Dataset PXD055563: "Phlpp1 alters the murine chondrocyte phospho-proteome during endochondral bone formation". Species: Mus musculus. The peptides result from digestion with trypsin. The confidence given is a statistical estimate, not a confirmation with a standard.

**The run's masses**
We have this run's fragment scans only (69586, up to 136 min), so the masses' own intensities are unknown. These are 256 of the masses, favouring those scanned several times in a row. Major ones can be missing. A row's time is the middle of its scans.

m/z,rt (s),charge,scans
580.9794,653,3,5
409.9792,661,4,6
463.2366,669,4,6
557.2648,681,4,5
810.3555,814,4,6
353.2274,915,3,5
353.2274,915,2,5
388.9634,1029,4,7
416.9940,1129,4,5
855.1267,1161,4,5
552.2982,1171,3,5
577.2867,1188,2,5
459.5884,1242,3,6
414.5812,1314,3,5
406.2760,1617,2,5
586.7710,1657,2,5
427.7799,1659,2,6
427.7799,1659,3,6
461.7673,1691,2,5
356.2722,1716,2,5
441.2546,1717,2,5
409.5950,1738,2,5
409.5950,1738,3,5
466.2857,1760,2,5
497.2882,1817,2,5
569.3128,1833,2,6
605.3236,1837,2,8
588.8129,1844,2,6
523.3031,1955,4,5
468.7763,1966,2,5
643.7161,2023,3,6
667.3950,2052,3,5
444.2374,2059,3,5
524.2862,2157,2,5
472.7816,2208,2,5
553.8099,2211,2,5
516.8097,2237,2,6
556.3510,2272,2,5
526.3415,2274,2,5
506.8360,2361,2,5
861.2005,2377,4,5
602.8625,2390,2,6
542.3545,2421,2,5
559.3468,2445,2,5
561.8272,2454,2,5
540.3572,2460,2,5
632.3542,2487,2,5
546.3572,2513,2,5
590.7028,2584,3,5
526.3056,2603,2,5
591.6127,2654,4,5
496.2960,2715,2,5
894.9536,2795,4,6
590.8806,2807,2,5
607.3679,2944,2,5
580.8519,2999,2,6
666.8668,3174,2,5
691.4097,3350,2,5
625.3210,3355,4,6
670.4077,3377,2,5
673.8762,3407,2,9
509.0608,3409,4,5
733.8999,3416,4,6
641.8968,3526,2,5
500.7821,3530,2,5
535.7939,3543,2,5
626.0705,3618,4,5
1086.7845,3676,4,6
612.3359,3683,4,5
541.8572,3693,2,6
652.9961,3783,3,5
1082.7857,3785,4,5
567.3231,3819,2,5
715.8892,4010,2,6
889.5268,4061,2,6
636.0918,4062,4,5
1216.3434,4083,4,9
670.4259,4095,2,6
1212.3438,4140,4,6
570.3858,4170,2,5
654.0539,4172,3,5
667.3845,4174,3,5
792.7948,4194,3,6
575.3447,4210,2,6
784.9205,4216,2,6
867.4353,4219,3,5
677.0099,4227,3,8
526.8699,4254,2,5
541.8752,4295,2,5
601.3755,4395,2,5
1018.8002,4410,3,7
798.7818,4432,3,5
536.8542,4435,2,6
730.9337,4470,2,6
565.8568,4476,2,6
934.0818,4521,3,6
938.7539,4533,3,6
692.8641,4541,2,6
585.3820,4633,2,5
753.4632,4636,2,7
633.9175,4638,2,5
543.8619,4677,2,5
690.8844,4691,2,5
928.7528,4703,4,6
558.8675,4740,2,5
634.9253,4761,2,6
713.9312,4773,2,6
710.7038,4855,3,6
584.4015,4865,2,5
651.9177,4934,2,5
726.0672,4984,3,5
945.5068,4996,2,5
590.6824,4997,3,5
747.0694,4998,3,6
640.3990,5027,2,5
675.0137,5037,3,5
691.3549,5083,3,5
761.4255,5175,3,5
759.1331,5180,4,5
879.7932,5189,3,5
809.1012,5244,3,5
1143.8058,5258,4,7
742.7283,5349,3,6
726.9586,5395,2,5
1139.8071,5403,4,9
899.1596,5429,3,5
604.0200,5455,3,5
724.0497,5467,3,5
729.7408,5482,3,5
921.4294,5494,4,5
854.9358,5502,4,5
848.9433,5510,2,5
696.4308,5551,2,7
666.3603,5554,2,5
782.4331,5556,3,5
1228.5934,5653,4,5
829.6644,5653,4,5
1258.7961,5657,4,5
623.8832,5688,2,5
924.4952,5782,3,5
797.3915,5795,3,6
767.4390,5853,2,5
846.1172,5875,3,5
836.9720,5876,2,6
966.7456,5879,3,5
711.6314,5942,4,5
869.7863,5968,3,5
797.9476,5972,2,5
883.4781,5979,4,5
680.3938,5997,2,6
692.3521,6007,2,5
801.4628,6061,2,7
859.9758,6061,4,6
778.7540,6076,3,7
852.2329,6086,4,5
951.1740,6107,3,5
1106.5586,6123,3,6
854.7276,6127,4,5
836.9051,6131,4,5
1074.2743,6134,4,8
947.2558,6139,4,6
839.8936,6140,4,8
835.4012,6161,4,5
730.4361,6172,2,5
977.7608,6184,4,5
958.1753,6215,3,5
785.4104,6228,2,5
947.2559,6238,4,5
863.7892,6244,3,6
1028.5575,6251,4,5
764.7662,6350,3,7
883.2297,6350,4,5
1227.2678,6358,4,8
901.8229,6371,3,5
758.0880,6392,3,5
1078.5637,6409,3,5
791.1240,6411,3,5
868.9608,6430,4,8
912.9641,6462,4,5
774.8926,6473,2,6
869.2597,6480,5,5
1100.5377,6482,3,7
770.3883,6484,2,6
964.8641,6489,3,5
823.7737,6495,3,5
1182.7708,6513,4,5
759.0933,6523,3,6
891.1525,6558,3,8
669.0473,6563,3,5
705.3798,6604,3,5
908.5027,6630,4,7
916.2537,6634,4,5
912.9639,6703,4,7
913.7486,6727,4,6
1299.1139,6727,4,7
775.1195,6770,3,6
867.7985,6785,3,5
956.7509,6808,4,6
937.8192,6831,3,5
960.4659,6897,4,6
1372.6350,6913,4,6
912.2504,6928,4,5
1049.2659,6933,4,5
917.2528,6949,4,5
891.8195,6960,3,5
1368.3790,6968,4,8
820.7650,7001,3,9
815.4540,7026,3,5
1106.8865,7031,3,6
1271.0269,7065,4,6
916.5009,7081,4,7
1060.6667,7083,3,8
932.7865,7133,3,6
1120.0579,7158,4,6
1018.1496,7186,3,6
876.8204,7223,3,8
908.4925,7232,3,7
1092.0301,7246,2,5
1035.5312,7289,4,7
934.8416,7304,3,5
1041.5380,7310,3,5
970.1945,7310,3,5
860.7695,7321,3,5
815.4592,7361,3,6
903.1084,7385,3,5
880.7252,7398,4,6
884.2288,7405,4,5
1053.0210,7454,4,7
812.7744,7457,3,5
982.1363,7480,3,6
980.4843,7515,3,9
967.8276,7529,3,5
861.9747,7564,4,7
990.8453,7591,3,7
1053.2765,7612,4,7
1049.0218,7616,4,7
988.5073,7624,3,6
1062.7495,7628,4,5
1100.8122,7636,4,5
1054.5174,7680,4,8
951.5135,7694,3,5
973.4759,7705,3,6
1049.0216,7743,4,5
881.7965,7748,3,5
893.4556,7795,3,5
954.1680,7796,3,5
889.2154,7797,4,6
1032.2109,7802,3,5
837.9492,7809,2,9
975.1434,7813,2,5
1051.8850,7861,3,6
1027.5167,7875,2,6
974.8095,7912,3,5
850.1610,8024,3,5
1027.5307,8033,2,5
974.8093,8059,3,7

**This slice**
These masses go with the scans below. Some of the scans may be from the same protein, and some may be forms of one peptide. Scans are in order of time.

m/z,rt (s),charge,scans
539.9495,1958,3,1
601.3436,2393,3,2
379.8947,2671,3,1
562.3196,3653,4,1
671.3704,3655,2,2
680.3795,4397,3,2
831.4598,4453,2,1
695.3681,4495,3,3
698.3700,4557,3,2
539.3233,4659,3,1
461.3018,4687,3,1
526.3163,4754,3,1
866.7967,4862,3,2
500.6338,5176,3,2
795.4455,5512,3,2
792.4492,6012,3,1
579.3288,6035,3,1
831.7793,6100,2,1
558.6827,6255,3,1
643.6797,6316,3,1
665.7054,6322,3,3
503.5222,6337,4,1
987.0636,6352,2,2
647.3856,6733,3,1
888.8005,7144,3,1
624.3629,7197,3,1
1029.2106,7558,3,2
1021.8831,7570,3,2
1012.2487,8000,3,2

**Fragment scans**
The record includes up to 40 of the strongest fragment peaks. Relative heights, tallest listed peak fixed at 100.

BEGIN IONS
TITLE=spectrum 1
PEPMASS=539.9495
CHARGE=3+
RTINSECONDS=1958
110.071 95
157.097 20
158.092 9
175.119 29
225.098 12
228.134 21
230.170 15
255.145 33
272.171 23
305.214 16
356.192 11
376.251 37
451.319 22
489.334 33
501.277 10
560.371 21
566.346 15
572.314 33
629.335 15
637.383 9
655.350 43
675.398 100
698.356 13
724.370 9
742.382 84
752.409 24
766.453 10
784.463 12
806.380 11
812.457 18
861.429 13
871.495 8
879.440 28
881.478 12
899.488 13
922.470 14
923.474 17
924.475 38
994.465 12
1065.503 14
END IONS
Suggested sequence: (tmtpro)-ALADHSM(ox)AQTPR (near certain, 99%)
Source protein: Signal recognition particle receptor subunit alpha (Srpra, Q9DBG7)
Explained peaks:
  675.398 b4
  110.071 immonium H
  742.382 y7-CH4SO
  655.350 y6-CH4SO
  376.251 b1
  572.314 y5
  255.145 y2-NH3
  489.334 b2
  175.119 y1
  879.440 y8-CH4SO
  272.171 y2
  560.371 b3
  812.457 b5
  305.214 intact tag
  1065.503 y10-CH4SO
  899.488 b6
  881.478 b6-H2O
  225.098 internal HS
  994.465 y9-CH4SO
  784.463 a5
  356.192 y3-NH3
  806.380 y7
  501.277 y4
  158.092 y1-NH3
  871.495 a6

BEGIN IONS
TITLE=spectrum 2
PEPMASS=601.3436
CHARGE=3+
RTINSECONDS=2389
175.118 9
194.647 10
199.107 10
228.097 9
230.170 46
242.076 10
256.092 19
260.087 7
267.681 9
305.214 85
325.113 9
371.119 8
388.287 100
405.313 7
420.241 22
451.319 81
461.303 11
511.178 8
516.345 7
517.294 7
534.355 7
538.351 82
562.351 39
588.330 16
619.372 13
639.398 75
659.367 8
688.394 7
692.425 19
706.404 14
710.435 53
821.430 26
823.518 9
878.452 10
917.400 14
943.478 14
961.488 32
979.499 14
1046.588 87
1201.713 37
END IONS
Suggested sequence: K(tmtpro)EGSDGTLATSK(tmtpro) (near certain, 99%)
Source protein: Signal recognition particle receptor subunit alpha (Srpra, Q9DBG7)
Explained peaks:
  305.214 intact tag
  538.351 y2
  451.319 y1
  639.398 y3
  710.435 y4
  562.351 b2
  961.488 b7-H2O
  821.430 b5
  692.425 y4-H2O
  979.499 b7
  706.404 b4
  619.372 b3
  242.076 internal GSD-H2O
  878.452 b6
  823.518 y5
  534.355 a2
  405.313 a1
  260.087 internal GSD
  688.394 b4-H2O

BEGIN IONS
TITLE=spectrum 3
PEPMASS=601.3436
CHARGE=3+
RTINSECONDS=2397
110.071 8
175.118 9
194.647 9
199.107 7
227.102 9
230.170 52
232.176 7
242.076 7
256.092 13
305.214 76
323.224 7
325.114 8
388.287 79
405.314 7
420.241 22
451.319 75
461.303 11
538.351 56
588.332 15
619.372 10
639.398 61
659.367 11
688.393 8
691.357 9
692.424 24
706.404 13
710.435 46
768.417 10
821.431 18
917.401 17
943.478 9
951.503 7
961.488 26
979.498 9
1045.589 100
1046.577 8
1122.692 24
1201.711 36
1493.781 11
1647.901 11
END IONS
Same precursor as scan 2 and at about the same time. Shared peaks include that scan's b3, b4, b5, b7, y1, y2, y3 and y4.
Suggested sequence: K(tmtpro)EGSDGTLATSK(tmtpro) (very likely, 85%) or (tmtpro)-KEGSDGTLATSK(tmtpro) (long shot, 15%)
The fragments leave the site open.
Source protein: Signal recognition particle receptor subunit alpha (Srpra, Q9DBG7)
Explained peaks (best match):
  305.214 intact tag
  451.319 y1
  639.398 y3
  538.351 y2
  710.435 y4
  961.488 b7-H2O
  692.424 y4-H2O
  821.431 b5
  706.404 b4
  619.372 b3
  979.498 b7
  688.393 b4-H2O
  951.503 a7
  405.314 a1

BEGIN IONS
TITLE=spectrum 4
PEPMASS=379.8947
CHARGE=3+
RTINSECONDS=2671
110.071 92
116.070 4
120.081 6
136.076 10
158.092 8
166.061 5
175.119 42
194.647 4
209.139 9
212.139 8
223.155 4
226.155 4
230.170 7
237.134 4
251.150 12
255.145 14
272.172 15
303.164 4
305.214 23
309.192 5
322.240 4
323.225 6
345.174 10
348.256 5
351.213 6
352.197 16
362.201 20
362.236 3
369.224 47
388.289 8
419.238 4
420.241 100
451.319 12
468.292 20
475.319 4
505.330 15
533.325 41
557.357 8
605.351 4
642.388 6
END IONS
Suggested sequence: (tmtpro)-DIHVPPR (near certain, 99%)
Source protein: Stomatin-like protein 2, mitochondrial (Stoml2, Q99JB2)
Explained peaks:
  420.241 b1
  110.071 immonium H
  369.224 y3
  175.119 y1
  533.325 b2
  305.214 intact tag
  468.292 y4
  352.197 y3-NH3
  272.172 y2
  505.330 a2
  255.145 y2-NH3
  251.150 internal IH
  209.139 internal HV-CO
  158.092 y1-NH3
  351.213 y3-H2O
  642.388 a3
  605.351 y5
  237.134 internal HV
  223.155 internal IH-CO

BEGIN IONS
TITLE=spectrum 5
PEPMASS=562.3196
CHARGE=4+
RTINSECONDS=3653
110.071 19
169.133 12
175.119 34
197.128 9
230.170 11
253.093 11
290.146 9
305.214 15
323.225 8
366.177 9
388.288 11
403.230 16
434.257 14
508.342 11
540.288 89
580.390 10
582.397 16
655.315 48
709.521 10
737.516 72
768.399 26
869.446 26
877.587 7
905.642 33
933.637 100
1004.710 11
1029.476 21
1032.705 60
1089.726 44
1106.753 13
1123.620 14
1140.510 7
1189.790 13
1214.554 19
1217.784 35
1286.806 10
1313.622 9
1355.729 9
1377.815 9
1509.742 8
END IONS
Suggested sequence: (tmtpro)-K(tmtpro)PVVGQC(cam)TIDHLDR (near certain, 99%)
Source protein: Myoferlin (Myof, Q69ZN7)
Explained peaks:
  933.637 b3
  540.288 y4
  737.516 b1
  1032.705 b4
  655.315 y5
  1089.726 b5
  1217.784 b6
  175.119 y1
  905.642 a3
  869.446 y7
  768.399 y6
  1029.476 y8
  1214.554 y10
  110.071 immonium H
  403.230 y3
  305.214 intact tag
  1189.790 a6
  169.133 internal PV-CO
  1004.710 a4
  253.093 internal DH
  508.342 b4-NH3++
  709.521 a1
  1313.622 y11
  366.177 internal IDH
  197.128 internal PV
  290.146 y2
  1377.815 b7
  1509.742 y13
  1140.510 y9-NH3

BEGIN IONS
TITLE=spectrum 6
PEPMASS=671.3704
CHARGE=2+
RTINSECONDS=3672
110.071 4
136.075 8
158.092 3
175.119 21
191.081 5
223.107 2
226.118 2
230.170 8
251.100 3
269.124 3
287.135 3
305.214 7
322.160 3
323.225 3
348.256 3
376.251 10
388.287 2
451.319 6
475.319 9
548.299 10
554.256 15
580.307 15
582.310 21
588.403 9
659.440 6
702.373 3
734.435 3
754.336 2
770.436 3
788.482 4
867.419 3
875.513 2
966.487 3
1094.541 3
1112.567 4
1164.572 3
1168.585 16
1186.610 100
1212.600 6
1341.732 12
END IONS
Suggested sequence: (tmtpro)-AVLAESYER (near certain, 99%)
Source protein: Cytoplasmic aconitate hydratase (Aco1, P28271)
Explained peaks:
  175.119 y1
  554.256 y4
  1341.732 p
  376.251 b1
  588.403 b3
  475.319 b2
  136.075 immonium Y
  305.214 intact tag
  659.440 b4
  788.482 b5
  966.487 y8
  867.419 y7
  348.256 a1
  158.092 y1-NH3
  287.135 y2-NH3
  875.513 b6
  754.336 y6

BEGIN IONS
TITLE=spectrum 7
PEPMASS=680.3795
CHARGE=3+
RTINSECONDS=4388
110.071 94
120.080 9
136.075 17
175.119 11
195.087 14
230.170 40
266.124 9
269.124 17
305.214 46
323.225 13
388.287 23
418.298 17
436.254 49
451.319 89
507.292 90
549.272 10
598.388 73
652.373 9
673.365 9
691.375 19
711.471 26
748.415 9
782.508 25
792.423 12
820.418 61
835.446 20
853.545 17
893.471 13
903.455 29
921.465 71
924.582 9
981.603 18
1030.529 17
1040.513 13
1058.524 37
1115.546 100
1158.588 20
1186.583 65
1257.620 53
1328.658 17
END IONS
Suggested sequence: (tmtpro)-MAPSETHGAAAIFK(tmtpro) (near certain, 99%)
Source protein: Myoferlin (Myof, Q69ZN7)
Explained peaks:
  1115.546 b8
  110.071 immonium H
  507.292 b2
  451.319 y1
  598.388 y2
  921.465 b6
  1186.583 b9
  820.418 b5
  1257.620 b10
  436.254 b1
  305.214 intact tag
  1058.524 b7
  903.455 b6-H2O
  711.471 y3
  782.508 y4
  1158.588 a9
  691.375 b4
  981.603 y7
  853.545 y5
  1030.529 a7
  1328.658 b11
  195.087 internal HG
  1040.513 b7-H2O
  893.471 a6
  792.423 a5
  549.272 b8-H2O++
  120.080 immonium F
  924.582 y6
  673.365 b4-H2O
  266.124 internal HGA

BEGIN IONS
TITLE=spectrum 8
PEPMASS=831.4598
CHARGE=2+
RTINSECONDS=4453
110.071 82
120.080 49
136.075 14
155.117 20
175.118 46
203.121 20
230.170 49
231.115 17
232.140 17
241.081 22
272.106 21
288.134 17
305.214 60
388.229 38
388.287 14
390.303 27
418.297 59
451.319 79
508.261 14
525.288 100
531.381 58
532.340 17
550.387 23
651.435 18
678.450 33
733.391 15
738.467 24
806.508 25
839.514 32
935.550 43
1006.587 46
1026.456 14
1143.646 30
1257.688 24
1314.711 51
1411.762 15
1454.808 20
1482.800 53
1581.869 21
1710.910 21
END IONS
Suggested sequence: VMGTFSTVTSTVK(tmtpro) (near certain, 99%)
Source protein: Signal recognition particle receptor subunit alpha (Srpra, Q9DBG7)
Explained peaks:
  451.319 y1
  305.214 intact tag
  120.080 immonium F
  839.514 y5
  738.467 y4
  550.387 y2
  203.121 a2
  651.435 y3
  231.115 b2
  288.134 b3

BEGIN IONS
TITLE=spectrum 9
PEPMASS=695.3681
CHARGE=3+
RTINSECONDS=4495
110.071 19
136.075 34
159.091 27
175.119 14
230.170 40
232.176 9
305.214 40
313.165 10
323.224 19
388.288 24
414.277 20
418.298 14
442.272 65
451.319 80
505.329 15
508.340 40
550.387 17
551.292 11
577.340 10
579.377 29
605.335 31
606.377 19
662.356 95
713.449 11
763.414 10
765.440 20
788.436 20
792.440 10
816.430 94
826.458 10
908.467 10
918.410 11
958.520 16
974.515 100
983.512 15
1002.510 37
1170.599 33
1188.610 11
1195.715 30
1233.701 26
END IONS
Suggested sequence: (tmtpro)-HYGPGWVSMAN(deam)AGK(tmtpro) (very likely, 95%)
Source protein: Peptidyl-prolyl cis-trans isomerase B (Ppib, P24369)
Explained peaks:
  974.515 a6
  662.356 b3
  816.430 b5
  451.319 y1
  442.272 b1
  305.214 intact tag
  508.340 y2
  1002.510 b6
  136.075 immonium Y
  1170.599 b8-H2O
  605.335 b2
  579.377 y3
  159.091 immonium W
  414.277 a1
  765.440 y5
  788.436 a5
  110.071 immonium H
  983.512 y7
  1188.610 b8
  551.292 b7++
  577.340 a2

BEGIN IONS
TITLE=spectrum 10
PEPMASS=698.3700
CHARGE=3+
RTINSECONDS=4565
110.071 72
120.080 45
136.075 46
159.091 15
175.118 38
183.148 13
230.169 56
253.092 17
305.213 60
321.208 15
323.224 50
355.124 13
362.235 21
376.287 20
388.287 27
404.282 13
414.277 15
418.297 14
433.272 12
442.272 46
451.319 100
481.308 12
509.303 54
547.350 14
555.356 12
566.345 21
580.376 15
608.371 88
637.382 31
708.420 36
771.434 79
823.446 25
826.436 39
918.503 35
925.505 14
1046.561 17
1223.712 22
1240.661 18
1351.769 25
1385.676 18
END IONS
Suggested sequence: (tmtpro)-GFVYFQSHDAADK(tmtpro) (near certain, 99%)
Source protein: Heterogeneous nuclear ribonucleoprotein A0 (Hnrnpa0, Q9CX86)
Explained peaks:
  451.319 y1
  608.371 b3
  771.434 b4
  110.071 immonium H
  305.213 intact tag
  509.303 b2
  136.075 immonium Y
  120.080 immonium F
  708.420 y4
  918.503 b5
  637.382 y3
  823.446 y5
  566.345 y2
  362.235 b1
  1385.676 b9
  253.092 internal HD
  1046.561 b6
  580.376 a3
  481.308 a2

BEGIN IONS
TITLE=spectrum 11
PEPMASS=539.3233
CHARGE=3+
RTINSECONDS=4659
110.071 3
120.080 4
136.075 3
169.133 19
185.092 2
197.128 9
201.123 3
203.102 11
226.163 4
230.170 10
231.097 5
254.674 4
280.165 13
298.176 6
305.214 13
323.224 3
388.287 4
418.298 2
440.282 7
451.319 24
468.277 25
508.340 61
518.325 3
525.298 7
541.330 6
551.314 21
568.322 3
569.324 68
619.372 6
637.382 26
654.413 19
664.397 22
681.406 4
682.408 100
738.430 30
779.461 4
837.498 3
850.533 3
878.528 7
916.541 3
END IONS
Suggested sequence: (tmtpro)-YTLPVTEGK(tmtpro) (near certain, 99%)
Source protein: Myoferlin (Myof, Q69ZN7)
Explained peaks:
  682.408 b3
  569.324 b2
  508.340 y2
  738.430 y4
  637.382 y3
  468.277 b1
  451.319 y1
  664.397 b3-H2O
  551.314 b2-H2O
  169.133 internal PV-CO
  654.413 a3
  280.165 internal PVT-H2O
  305.214 intact tag
  203.102 internal TE-CO
  197.128 internal PV
  440.282 a1
  878.528 b5
  298.176 internal PVT
  619.372 y3-H2O
  541.330 a2
  231.097 internal TE
  254.674 y2++
  779.461 b4
  226.163 y1++
  837.498 y5
  201.123 internal VT
  136.075 immonium Y
  916.541 y6-H2O
  850.533 a5

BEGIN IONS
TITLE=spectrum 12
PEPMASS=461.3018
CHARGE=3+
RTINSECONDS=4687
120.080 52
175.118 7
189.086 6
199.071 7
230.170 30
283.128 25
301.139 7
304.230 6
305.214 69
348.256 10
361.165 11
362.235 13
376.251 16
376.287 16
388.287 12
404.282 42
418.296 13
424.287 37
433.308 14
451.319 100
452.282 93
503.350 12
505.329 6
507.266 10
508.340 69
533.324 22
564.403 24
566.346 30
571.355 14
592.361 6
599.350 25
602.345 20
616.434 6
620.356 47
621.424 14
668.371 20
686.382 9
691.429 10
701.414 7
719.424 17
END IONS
Suggested sequence: (tmtpro)-VESVVIK(tmtpro) (near certain, 99%)
Source protein: Myoferlin (Myof, Q69ZN7)
Explained peaks:
  451.319 y1
  305.214 intact tag
  620.356 b3
  404.282 b1
  564.403 y2
  533.324 b2
  602.345 b3-H2O
  719.424 b4
  376.287 a1
  433.308 y1-H2O
  691.429 a4
  701.414 b4-H2O
  592.361 a3
  505.329 a2

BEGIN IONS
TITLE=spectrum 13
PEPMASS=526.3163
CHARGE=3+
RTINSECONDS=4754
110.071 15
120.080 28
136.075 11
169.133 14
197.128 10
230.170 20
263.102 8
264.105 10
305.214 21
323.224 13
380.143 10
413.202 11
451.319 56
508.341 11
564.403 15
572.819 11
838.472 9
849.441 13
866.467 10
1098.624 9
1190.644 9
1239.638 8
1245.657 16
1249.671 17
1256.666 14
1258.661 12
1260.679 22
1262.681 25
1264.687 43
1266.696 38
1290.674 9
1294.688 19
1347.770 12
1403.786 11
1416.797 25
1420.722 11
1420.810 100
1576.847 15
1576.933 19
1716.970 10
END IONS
Suggested sequence: (tmtpro)-ERFEFLK(tmtpro) (very likely, 95%)
Source protein: Cytoplasmic aconitate hydratase (Aco1, P28271)
Explained peaks:
  451.319 y1
  120.080 immonium F
  305.214 intact tag
  1576.933 p
  564.403 y2
  849.441 b4-NH3
  866.467 b4
  838.472 a4

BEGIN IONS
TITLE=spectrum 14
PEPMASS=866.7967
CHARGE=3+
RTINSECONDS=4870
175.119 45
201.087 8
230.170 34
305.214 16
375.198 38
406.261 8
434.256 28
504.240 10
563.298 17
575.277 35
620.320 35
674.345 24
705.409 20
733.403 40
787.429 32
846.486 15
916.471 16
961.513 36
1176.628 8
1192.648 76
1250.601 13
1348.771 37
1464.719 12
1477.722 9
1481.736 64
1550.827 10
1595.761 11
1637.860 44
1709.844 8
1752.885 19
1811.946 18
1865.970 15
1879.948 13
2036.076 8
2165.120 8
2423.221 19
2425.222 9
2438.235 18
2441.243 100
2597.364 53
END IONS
Suggested sequence: (tmtpro)-EEGIIDSSDK(tmtpro)EIVAEAER (near certain, 99%)
Source protein: Eukaryotic translation initiation factor 5 (Eif5, P59325)
Explained peaks:
  175.119 y1
  1637.860 y12
  733.403 b4
  375.198 y3
  1348.771 y9
  961.513 b6
  620.320 b3
  575.277 y5
  787.429 y7
  434.256 b1
  674.345 y6
  705.409 a4
  1752.885 y13
  1811.946 b11
  563.298 b2
  916.471 y8
  305.214 intact tag
  1865.970 y14
  846.486 b5
  1250.601 b9
  504.240 y4
  1550.827 y11
  2036.076 y16
  2165.120 y17
  201.087 internal AE
  406.261 a1

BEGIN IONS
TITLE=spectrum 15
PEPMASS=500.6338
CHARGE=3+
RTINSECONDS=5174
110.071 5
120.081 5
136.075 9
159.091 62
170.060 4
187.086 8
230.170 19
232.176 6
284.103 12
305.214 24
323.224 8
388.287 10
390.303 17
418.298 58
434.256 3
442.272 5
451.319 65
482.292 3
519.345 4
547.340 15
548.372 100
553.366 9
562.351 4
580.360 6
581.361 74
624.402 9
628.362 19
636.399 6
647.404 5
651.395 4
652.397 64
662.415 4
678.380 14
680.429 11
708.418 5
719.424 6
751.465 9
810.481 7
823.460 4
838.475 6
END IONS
Suggested sequence: (tmtpro)-LYAWNPK(tmtpro) (near certain, 99%)
Source protein: Cytoplasmic aconitate hydratase (Aco1, P28271)
Explained peaks:
  548.372 y2
  581.361 b2
  451.319 y1
  652.397 b3
  159.091 immonium W
  418.298 b1
  305.214 intact tag
  390.303 a1
  624.402 a3
  553.366 a2
  136.075 immonium Y
  810.481 a4
  838.475 b4
  662.415 y3

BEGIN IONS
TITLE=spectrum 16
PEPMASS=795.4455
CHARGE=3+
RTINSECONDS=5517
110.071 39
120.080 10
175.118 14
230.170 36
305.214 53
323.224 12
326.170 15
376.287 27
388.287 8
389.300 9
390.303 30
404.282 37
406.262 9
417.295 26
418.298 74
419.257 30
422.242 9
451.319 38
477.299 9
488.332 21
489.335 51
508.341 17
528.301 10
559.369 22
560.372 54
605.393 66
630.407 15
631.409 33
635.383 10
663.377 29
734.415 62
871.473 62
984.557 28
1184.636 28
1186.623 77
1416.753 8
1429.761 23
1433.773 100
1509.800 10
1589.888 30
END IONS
Suggested sequence: (tmtpro)-NPFAHLAEPLDAAQPGK(tmtpro) (near certain, 99%)
Source protein: Cytoplasmic aconitate hydratase (Aco1, P28271)
Explained peaks:
  605.393 y3
  734.415 b4
  871.473 b5
  305.214 intact tag
  110.071 immonium H
  451.319 y1
  419.257 b1
  663.377 b3
  1184.636 b8
  984.557 b6
  508.341 y2
  326.170 internal PLD
  120.080 immonium F
  635.383 a3
  528.301 b7++
  1509.800 b11

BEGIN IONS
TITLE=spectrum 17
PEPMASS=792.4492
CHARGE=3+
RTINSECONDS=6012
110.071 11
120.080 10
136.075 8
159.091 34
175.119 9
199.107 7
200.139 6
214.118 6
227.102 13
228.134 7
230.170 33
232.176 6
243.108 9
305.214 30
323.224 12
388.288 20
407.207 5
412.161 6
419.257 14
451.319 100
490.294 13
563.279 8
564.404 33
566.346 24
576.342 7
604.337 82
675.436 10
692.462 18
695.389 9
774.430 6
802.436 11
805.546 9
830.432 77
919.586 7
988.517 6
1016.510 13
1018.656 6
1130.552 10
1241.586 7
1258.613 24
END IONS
Suggested sequence: (tmtpro)-NANPEWNQVVNLQIK(tmtpro) (near certain, 99%)
Source protein: Myoferlin (Myof, Q69ZN7)
Explained peaks:
  451.319 y1
  604.337 b3
  830.432 b5
  159.091 immonium W
  564.404 y2
  305.214 intact tag
  1258.613 b8
  692.462 y3
  419.257 b1
  1016.510 b6
  227.102 internal PE
  490.294 b2
  802.436 a5
  1130.552 b7
  675.436 y3-NH3
  243.108 internal NQ
  805.546 y4
  1241.586 b8-NH3
  919.586 y5
  576.342 a3
  228.134 internal QV
  199.107 internal PE-CO
  200.139 internal QV-CO
  988.517 a6
  1018.656 y6
  214.118 internal VN

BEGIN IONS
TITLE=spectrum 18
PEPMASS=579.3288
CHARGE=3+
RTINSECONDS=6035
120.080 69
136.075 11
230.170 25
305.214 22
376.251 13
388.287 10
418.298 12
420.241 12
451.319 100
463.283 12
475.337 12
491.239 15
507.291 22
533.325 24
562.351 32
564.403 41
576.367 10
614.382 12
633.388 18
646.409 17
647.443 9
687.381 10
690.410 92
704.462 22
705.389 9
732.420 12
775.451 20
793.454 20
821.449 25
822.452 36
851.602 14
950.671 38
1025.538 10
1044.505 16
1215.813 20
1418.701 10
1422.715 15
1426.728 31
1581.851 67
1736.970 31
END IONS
Suggested sequence: (tmtpro)-GTLGGMFGM(ox)LK(tmtpro) (near certain, 99%)
Source protein: Signal recognition particle receptor subunit alpha (Srpra, Q9DBG7)
Explained peaks:
  451.319 y1
  690.410 b5
  120.080 immonium F
  564.403 y2
  821.449 b6
  704.462 y4-CH4SO
  305.214 intact tag
  793.454 a6
  633.388 b4
  463.283 b2
  576.367 b3
  1025.538 b8
  647.443 y3-CH4SO

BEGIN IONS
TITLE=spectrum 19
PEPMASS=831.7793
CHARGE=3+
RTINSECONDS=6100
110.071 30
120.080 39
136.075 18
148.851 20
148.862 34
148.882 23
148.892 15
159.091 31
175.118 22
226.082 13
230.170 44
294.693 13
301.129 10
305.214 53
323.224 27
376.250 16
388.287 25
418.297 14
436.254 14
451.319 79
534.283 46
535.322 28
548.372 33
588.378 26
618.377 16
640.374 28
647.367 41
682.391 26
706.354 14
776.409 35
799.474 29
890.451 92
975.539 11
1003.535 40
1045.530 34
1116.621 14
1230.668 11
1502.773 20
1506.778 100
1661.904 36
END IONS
Suggested sequence: (tmtpro)-NDIENILNWNVM(ox)QHK(tmtpro) picked at isotope +1 (very likely, 90%) or (tmtpro)-NDIENILNW(ox)NVMQHK(tmtpro) picked at isotope +1 (long shot, 5%)
The fragments leave the site open.
Source protein: Cytoplasmic aconitate hydratase (Aco1, P28271)
Explained peaks (best match):
  890.451 b5
  451.319 y1
  305.214 intact tag
  534.283 b2
  647.367 b3
  1003.535 b6
  776.409 b4
  159.091 immonium W
  110.071 immonium H
  799.474 y4-CH4SO
  588.378 y2
  1116.621 b7
  294.693 y2++
  975.539 a6
  1230.668 b8

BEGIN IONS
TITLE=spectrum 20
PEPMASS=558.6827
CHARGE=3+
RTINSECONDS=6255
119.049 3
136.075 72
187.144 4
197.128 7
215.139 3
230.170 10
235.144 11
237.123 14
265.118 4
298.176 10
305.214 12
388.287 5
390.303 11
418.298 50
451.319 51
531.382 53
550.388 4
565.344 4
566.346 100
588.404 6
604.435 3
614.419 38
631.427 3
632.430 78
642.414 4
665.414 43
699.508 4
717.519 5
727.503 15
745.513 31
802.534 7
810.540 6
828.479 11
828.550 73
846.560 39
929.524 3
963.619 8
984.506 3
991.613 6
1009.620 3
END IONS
Suggested sequence: (tmtpro)-ILTLTYVDK(tmtpro) (near certain, 99%)
Source protein: Signal recognition particle receptor subunit alpha (Srpra, Q9DBG7)
Explained peaks:
  566.346 y2
  632.430 b3
  828.550 b5-H2O
  136.075 immonium Y
  531.382 b2
  451.319 y1
  418.298 b1
  665.414 y3
  846.560 b5
  614.419 b3-H2O
  745.513 b4
  727.503 b4-H2O
  237.123 internal TY-CO
  305.214 intact tag
  828.479 y4
  390.303 a1
  197.128 internal LT-H2O
  991.613 b6-H2O
  717.519 a4
  265.118 internal TY
  187.144 internal LT-CO
  929.524 y5
  604.435 a3
  215.139 internal LT
  1009.620 b6

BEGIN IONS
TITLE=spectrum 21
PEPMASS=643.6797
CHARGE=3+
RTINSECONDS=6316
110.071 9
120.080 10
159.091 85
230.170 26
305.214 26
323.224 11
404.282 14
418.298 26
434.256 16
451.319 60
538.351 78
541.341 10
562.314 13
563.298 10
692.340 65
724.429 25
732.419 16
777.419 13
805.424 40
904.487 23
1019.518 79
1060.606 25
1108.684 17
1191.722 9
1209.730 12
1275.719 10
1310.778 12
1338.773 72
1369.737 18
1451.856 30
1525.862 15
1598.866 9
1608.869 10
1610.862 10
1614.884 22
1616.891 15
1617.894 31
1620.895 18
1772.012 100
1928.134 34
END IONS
Suggested sequence: (tmtpro)-EEEIVDWWSK(tmtpro) (near certain, 99%)
Source protein: Myoferlin (Myof, Q69ZN7)
Explained peaks:
  159.091 immonium W
  1019.518 b6
  538.351 y2
  692.340 b3
  451.319 y1
  805.424 b4
  305.214 intact tag
  724.429 y3
  904.487 b5
  434.256 b1
  563.298 b2

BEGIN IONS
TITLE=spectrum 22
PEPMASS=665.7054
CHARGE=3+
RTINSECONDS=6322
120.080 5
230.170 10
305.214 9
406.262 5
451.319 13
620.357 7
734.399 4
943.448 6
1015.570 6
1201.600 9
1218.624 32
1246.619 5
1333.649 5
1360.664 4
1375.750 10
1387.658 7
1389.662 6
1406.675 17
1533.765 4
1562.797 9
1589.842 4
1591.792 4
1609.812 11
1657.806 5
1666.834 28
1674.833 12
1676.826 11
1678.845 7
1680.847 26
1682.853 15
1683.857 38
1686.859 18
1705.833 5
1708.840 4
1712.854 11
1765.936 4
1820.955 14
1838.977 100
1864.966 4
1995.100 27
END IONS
Suggested sequence: not identified

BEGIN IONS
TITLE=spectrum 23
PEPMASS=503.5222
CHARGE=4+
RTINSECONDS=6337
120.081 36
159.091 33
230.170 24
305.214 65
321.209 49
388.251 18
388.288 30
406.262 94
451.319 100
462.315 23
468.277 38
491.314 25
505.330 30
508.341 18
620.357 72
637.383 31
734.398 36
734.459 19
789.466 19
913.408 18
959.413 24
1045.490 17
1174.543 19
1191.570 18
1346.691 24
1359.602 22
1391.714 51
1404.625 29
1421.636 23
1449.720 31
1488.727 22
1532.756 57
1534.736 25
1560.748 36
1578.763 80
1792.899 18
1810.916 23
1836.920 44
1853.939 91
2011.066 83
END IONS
Suggested sequence: unknown

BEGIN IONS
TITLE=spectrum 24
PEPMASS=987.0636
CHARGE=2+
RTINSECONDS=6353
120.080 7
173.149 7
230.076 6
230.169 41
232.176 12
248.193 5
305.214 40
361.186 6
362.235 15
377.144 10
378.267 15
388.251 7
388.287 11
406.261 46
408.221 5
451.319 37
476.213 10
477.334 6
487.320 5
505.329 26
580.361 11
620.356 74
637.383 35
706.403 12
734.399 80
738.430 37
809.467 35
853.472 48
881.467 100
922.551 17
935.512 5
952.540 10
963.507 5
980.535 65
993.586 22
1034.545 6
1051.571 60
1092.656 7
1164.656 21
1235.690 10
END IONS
Suggested sequence: (tmtpro)-TVDNFVALATGEK(tmtpro) (near certain, 99%)
Source protein: Peptidyl-prolyl cis-trans isomerase B (Ppib, P24369)
Explained peaks:
  881.467 b5
  734.399 b4
  620.356 b3
  980.535 b6
  1051.571 b7
  853.472 a5
  406.261 b1
  305.214 intact tag
  451.319 y1
  738.430 y4
  809.467 y5
  637.383 y3
  505.329 b2
  993.586 y7
  1164.656 b8
  922.551 y6
  378.267 a1
  706.403 a4
  580.361 y2
  476.213 internal VDNF
  377.144 internal DNF
  952.540 a6
  1235.690 b9
  1092.656 y8
  120.080 immonium F
  477.334 a2
  1034.545 b7-NH3
  361.186 internal NFV
  230.076 internal DN
  963.507 b6-NH3
  487.320 b2-H2O

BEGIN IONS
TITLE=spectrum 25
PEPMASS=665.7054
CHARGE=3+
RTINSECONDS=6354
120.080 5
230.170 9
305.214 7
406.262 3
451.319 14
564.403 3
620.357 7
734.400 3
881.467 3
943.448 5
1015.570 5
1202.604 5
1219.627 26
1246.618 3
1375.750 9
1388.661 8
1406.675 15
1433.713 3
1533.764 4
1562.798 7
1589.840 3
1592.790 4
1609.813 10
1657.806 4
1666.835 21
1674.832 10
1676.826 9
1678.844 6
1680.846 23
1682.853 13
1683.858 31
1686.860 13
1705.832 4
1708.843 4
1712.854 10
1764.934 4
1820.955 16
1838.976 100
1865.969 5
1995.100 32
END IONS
Suggested sequence: (tmtpro)-TVDNFVALATGEK(tmtpro) with a sodium ion in place of a proton (+21.982 Da); the site is not settled (toss-up, 40%)
Source protein: Peptidyl-prolyl cis-trans isomerase B (Ppib, P24369), if the peptide is right
Explained peaks:
  1995.100 p
  451.319 y1
  1375.750 y10
  305.214 intact tag
  620.357 b3
  1015.570 y7
  120.080 immonium F
  734.400 b4
  406.262 b1
  881.467 b5
  1589.840 y12

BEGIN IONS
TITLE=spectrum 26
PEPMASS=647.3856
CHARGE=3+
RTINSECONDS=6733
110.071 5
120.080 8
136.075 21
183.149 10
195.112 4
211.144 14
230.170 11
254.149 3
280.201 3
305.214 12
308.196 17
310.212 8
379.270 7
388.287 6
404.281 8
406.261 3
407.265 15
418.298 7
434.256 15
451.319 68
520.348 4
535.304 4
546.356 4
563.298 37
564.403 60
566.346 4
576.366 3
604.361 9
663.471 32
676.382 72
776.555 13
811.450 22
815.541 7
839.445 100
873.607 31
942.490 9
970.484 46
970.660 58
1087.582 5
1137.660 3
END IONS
Suggested sequence: (tmtpro)-EELYMPPLVIK(tmtpro) (near certain, 99%)
Source protein: Myoferlin (Myof, Q69ZN7)
Explained peaks:
  839.445 b4
  676.382 b3
  451.319 y1
  564.403 y2
  970.660 y6
  970.484 b5
  563.298 b2
  663.471 y3
  873.607 y5
  811.450 a4
  136.075 immonium Y
  308.196 internal PPL
  407.265 internal PPLV
  434.256 b1
  211.144 internal PL
  776.555 y4
  305.214 intact tag
  183.149 internal PL-CO
  942.490 a5
  310.212 internal PLV
  195.112 internal PP
  520.348 internal PPLVI
  535.304 a2
  406.261 a1

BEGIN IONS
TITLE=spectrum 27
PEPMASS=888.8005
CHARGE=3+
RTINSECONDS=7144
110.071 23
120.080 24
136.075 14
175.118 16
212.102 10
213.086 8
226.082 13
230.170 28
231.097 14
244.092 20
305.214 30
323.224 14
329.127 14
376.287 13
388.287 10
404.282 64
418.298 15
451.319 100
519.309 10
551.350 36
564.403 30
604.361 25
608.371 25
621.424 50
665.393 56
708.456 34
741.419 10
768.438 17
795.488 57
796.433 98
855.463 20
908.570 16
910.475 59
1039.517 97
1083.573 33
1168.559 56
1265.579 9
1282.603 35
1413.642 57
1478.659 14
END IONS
Suggested sequence: (tmtpro)-VFGGMNEENMTELLSSGLK(tmtpro) (near certain, 99%)
Source protein: Muskelin (Mkln1, O89050)
Explained peaks:
  451.319 y1
  796.433 b5
  1039.517 b7
  404.282 b1
  910.475 b6
  795.488 y5
  1413.642 b10
  1168.559 b8
  665.393 b4
  621.424 y3
  551.350 b2
  1282.603 b9
  708.456 y4
  564.403 y2
  305.214 intact tag
  608.371 b3
  120.080 immonium F
  244.092 internal NE
  768.438 a5
  908.570 y6
  231.097 internal TE
  226.082 internal NE-H2O
  376.287 a1
  1265.579 b9-NH3
  213.086 internal TE-H2O

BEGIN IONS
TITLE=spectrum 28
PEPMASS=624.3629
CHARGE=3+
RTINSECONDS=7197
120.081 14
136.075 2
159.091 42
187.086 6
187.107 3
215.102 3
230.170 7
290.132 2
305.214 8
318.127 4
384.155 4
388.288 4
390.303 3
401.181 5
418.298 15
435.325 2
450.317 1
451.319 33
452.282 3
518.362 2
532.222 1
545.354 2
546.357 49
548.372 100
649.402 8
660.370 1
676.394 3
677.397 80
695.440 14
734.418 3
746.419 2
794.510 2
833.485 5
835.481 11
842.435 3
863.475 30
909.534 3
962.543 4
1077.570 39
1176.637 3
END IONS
Suggested sequence: (tmtpro)-LQMWVDVFPK(tmtpro) (near certain, 99%)
Source protein: Myoferlin (Myof, Q69ZN7)
Explained peaks:
  548.372 y2
  677.397 b3
  546.357 b2
  159.091 immonium W
  1077.570 b6
  451.319 y1
  863.475 b4
  418.298 b1
  120.081 immonium F
  695.440 y3
  835.481 a4
  305.214 intact tag
  649.402 a3
  401.181 internal WVD
  962.543 b5
  318.127 internal MW
  187.107 internal VD-CO
  390.303 a1
  215.102 internal VD
  909.534 y5
  1176.637 b7
  290.132 internal MW-CO
  518.362 a2
  794.510 y4
  532.222 internal MWVD
  660.370 b3-NH3

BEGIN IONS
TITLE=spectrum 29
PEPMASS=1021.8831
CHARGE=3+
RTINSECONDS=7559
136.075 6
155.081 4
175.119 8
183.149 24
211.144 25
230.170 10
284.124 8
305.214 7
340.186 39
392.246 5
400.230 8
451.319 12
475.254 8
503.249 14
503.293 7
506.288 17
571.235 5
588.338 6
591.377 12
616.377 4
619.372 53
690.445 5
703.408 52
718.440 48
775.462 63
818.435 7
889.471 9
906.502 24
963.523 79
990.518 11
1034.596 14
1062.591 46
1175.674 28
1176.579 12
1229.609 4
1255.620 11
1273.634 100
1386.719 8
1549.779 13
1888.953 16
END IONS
Suggested sequence: (tmtpro)-SNLVGMGVIPLEYLPGETADSLGLTGR (near certain, 99%)
Source protein: Cytoplasmic aconitate hydratase (Aco1, P28271)
Explained peaks:
  1273.634 y13
  963.523 b7
  775.462 b5
  619.372 b3
  703.408 y7
  718.440 b4
  1062.591 b8
  340.186 internal PLE
  1175.674 b9
  211.144 internal IP
  906.502 b6
  183.149 internal IP-CO
  506.288 b2
  1888.953 y18
  503.249 internal PLEY
  1034.596 a8
  1549.779 y15
  591.377 a3
  1176.579 y12
  990.518 y10
  1255.620 y13-H2O
  889.471 y9
  284.124 internal PGE
  175.119 y1
  1386.719 y14
  305.214 intact tag
  503.293 y5
  818.435 y8
  136.075 immonium Y
  571.235 internal PGETAD
  392.246 b1
  690.445 a4
  616.377 y6
  155.081 internal PG

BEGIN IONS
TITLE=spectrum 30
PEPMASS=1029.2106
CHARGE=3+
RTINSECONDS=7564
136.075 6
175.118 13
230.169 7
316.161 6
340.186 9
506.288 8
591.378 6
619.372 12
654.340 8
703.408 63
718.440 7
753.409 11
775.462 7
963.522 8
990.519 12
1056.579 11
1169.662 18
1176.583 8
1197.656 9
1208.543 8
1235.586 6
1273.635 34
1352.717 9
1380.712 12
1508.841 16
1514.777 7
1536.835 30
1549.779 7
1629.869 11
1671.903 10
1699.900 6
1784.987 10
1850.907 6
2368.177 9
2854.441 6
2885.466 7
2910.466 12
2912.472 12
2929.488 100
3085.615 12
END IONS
Against scan 29, this peptide measures about 21.98 Da heavier. The peaks in common include scan 29's b5, b7, y1, y7, y10, y12, y13 and y15.
Suggested sequence: (tmtpro)-SNLVGMGVIPLEYLPGETADSLGLTGR, carrying a sodium ion in place of a proton (+21.982 Da) at an undetermined site (very likely, 90%)
Source protein: Cytoplasmic aconitate hydratase (Aco1, P28271)
Explained peaks:
  703.408 y7
  1273.635 y13
  1536.835 b12
  1508.841 a12
  175.118 y1
  3085.615 p
  619.372 b3
  990.519 y10
  1671.903 a13
  2368.177 y23
  963.522 b7
  506.288 b2
  1176.583 y12
  718.440 b4
  775.462 b5
  1549.779 y15
  1699.900 b13
  591.378 a3
  136.075 immonium Y
  316.161 y3-NH3

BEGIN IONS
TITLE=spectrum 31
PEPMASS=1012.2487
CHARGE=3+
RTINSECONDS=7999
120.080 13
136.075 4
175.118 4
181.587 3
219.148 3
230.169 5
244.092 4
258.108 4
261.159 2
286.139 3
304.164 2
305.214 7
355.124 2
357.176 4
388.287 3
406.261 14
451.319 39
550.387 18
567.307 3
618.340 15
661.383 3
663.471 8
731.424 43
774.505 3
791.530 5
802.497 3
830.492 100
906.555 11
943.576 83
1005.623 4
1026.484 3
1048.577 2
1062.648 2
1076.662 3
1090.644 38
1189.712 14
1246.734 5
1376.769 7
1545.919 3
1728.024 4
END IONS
Suggested sequence: (tmtpro)-TPDLVLFVGEALVGNEAVDQLVK(tmtpro) (near certain, 99%)
Source protein: Signal recognition particle receptor subunit alpha (Srpra, Q9DBG7)
Explained peaks:
  830.492 b5
  943.576 b6
  731.424 b4
  451.319 y1
  1090.644 b7
  550.387 y2
  618.340 b3
  406.261 b1
  1189.712 b8
  120.080 immonium F
  906.555 y5
  663.471 y3
  1376.769 y10
  305.214 intact tag
  791.530 y4
  1246.734 b9
  1005.623 y6
  244.092 internal NE
  357.176 internal DQL
  258.108 internal GEA
  1076.662 y7
  286.139 internal VGE
  802.497 a5
  774.505 y4-NH3
  1062.648 a7
  261.159 internal LF
  304.164 internal FVG

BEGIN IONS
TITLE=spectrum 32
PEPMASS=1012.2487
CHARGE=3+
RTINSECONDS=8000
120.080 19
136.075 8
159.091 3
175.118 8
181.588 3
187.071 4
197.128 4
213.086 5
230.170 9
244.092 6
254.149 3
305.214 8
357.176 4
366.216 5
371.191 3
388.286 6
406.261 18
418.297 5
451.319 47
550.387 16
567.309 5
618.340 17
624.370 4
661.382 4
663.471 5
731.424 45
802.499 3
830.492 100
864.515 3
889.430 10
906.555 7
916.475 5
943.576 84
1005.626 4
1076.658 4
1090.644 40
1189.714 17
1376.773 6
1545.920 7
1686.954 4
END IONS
The same precursor as scan 31 and at about the same time. Recurring here: scan 31's b8, y1, y2, y3, y5, y6, y7 and y10.
Suggested sequence: (tmtpro)-TPDLVLFVGEALVGNEAVDQLVK(tmtpro) (near certain, 99%)
Source protein: Signal recognition particle receptor subunit alpha (Srpra, Q9DBG7)
Explained peaks:
  830.492 b5
  943.576 b6
  451.319 y1
  731.424 b4
  1090.644 b7
  120.080 immonium F
  406.261 b1
  1189.714 b8
  618.340 b3
  550.387 y2
  305.214 intact tag
  906.555 y5
  244.092 internal NE
  1376.773 y10
  663.471 y3
  213.086 internal PD
  187.071 internal GE
  357.176 internal DQL
  1005.626 y6
  1076.658 y7
  371.191 internal GEAL
  802.499 a5

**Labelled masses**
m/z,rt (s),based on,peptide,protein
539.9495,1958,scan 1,(tmtpro)-ALADHSM(ox)AQTPR,Srpra
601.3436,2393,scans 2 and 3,K(tmtpro)EGSDGTLATSK(tmtpro),Srpra
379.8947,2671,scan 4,(tmtpro)-DIHVPPR,Stoml2
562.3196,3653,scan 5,(tmtpro)-K(tmtpro)PVVGQC(cam)TIDHLDR,Myof
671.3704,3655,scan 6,(tmtpro)-AVLAESYER,Aco1
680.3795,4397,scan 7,(tmtpro)-MAPSETHGAAAIFK(tmtpro),Myof
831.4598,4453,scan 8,VMGTFSTVTSTVK(tmtpro),Srpra
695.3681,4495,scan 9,(tmtpro)-HYGPGWVSMAN(deam)AGK(tmtpro),Ppib
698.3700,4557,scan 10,(tmtpro)-GFVYFQSHDAADK(tmtpro),Hnrnpa0
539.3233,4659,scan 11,(tmtpro)-YTLPVTEGK(tmtpro),Myof
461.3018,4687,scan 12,(tmtpro)-VESVVIK(tmtpro),Myof
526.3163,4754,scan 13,(tmtpro)-ERFEFLK(tmtpro),Aco1
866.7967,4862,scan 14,(tmtpro)-EEGIIDSSDK(tmtpro)EIVAEAER,Eif5
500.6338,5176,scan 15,(tmtpro)-LYAWNPK(tmtpro),Aco1
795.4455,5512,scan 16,(tmtpro)-NPFAHLAEPLDAAQPGK(tmtpro),Aco1
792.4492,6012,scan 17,(tmtpro)-NANPEWNQVVNLQIK(tmtpro),Myof
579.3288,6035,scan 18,(tmtpro)-GTLGGMFGM(ox)LK(tmtpro),Srpra
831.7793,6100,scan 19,(tmtpro)-NDIENILNWNVM(ox)QHK(tmtpro) picked at isotope +1 (site uncertain),Aco1
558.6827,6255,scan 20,(tmtpro)-ILTLTYVDK(tmtpro),Srpra
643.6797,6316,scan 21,(tmtpro)-EEEIVDWWSK(tmtpro),Myof
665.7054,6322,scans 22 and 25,(tmtpro)-TVDNFVALATGEK(tmtpro) + a sodium ion in place of a proton (+21.982 Da) (site open) (only a guess),"Ppib, if the peptide is right"
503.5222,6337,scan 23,unknown,-
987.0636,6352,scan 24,(tmtpro)-TVDNFVALATGEK(tmtpro),Ppib
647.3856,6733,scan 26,(tmtpro)-EELYMPPLVIK(tmtpro),Myof
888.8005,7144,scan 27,(tmtpro)-VFGGMNEENMTELLSSGLK(tmtpro),Mkln1
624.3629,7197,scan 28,(tmtpro)-LQMWVDVFPK(tmtpro),Myof
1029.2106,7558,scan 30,"(tmtpro)-SNLVGMGVIPLEYLPGETADSLGLTGR plus a sodium ion in place of a proton (+21.982 Da), site not determined",Aco1
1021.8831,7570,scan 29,(tmtpro)-SNLVGMGVIPLEYLPGETADSLGLTGR,Aco1
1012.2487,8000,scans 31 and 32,(tmtpro)-TPDLVLFVGEALVGNEAVDQLVK(tmtpro),Srpra

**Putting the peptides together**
- Scans 1, 2, 3, 8, 18, 20, 31 and 32: 6 peptides of Signal recognition particle receptor subunit alpha (Srpra, Q9DBG7). These scans cover residues 73-81, 174-185, 313-323, 372-384, 541-563 and 567-578 of its 636 residues.
- Scans 5, 7, 11, 12, 17, 21, 26 and 28: 8 peptides of Myoferlin (Myof, Q69ZN7). These scans cover residues 416-430, 691-699, 1067-1080, 1325-1331, 1353-1363, 1373-1386, 1434-1443 and 1747-1756 of its 2048 residues.
- Scans 6, 13, 15, 16, 19, 29 and 30: 6 peptides of Cytoplasmic aconitate hydratase (Aco1, P28271). These scans cover residues 3-19, 58-72, 152-158, 633-639, 794-802 and 806-832 of its 889 residues.
- Scans 9 and 24: 2 peptides of Peptidyl-prolyl cis-trans isomerase B (Ppib, P24369). These scans cover residues 72-84 and 132-145 of its 216 residues. Scan 25 may belong here too.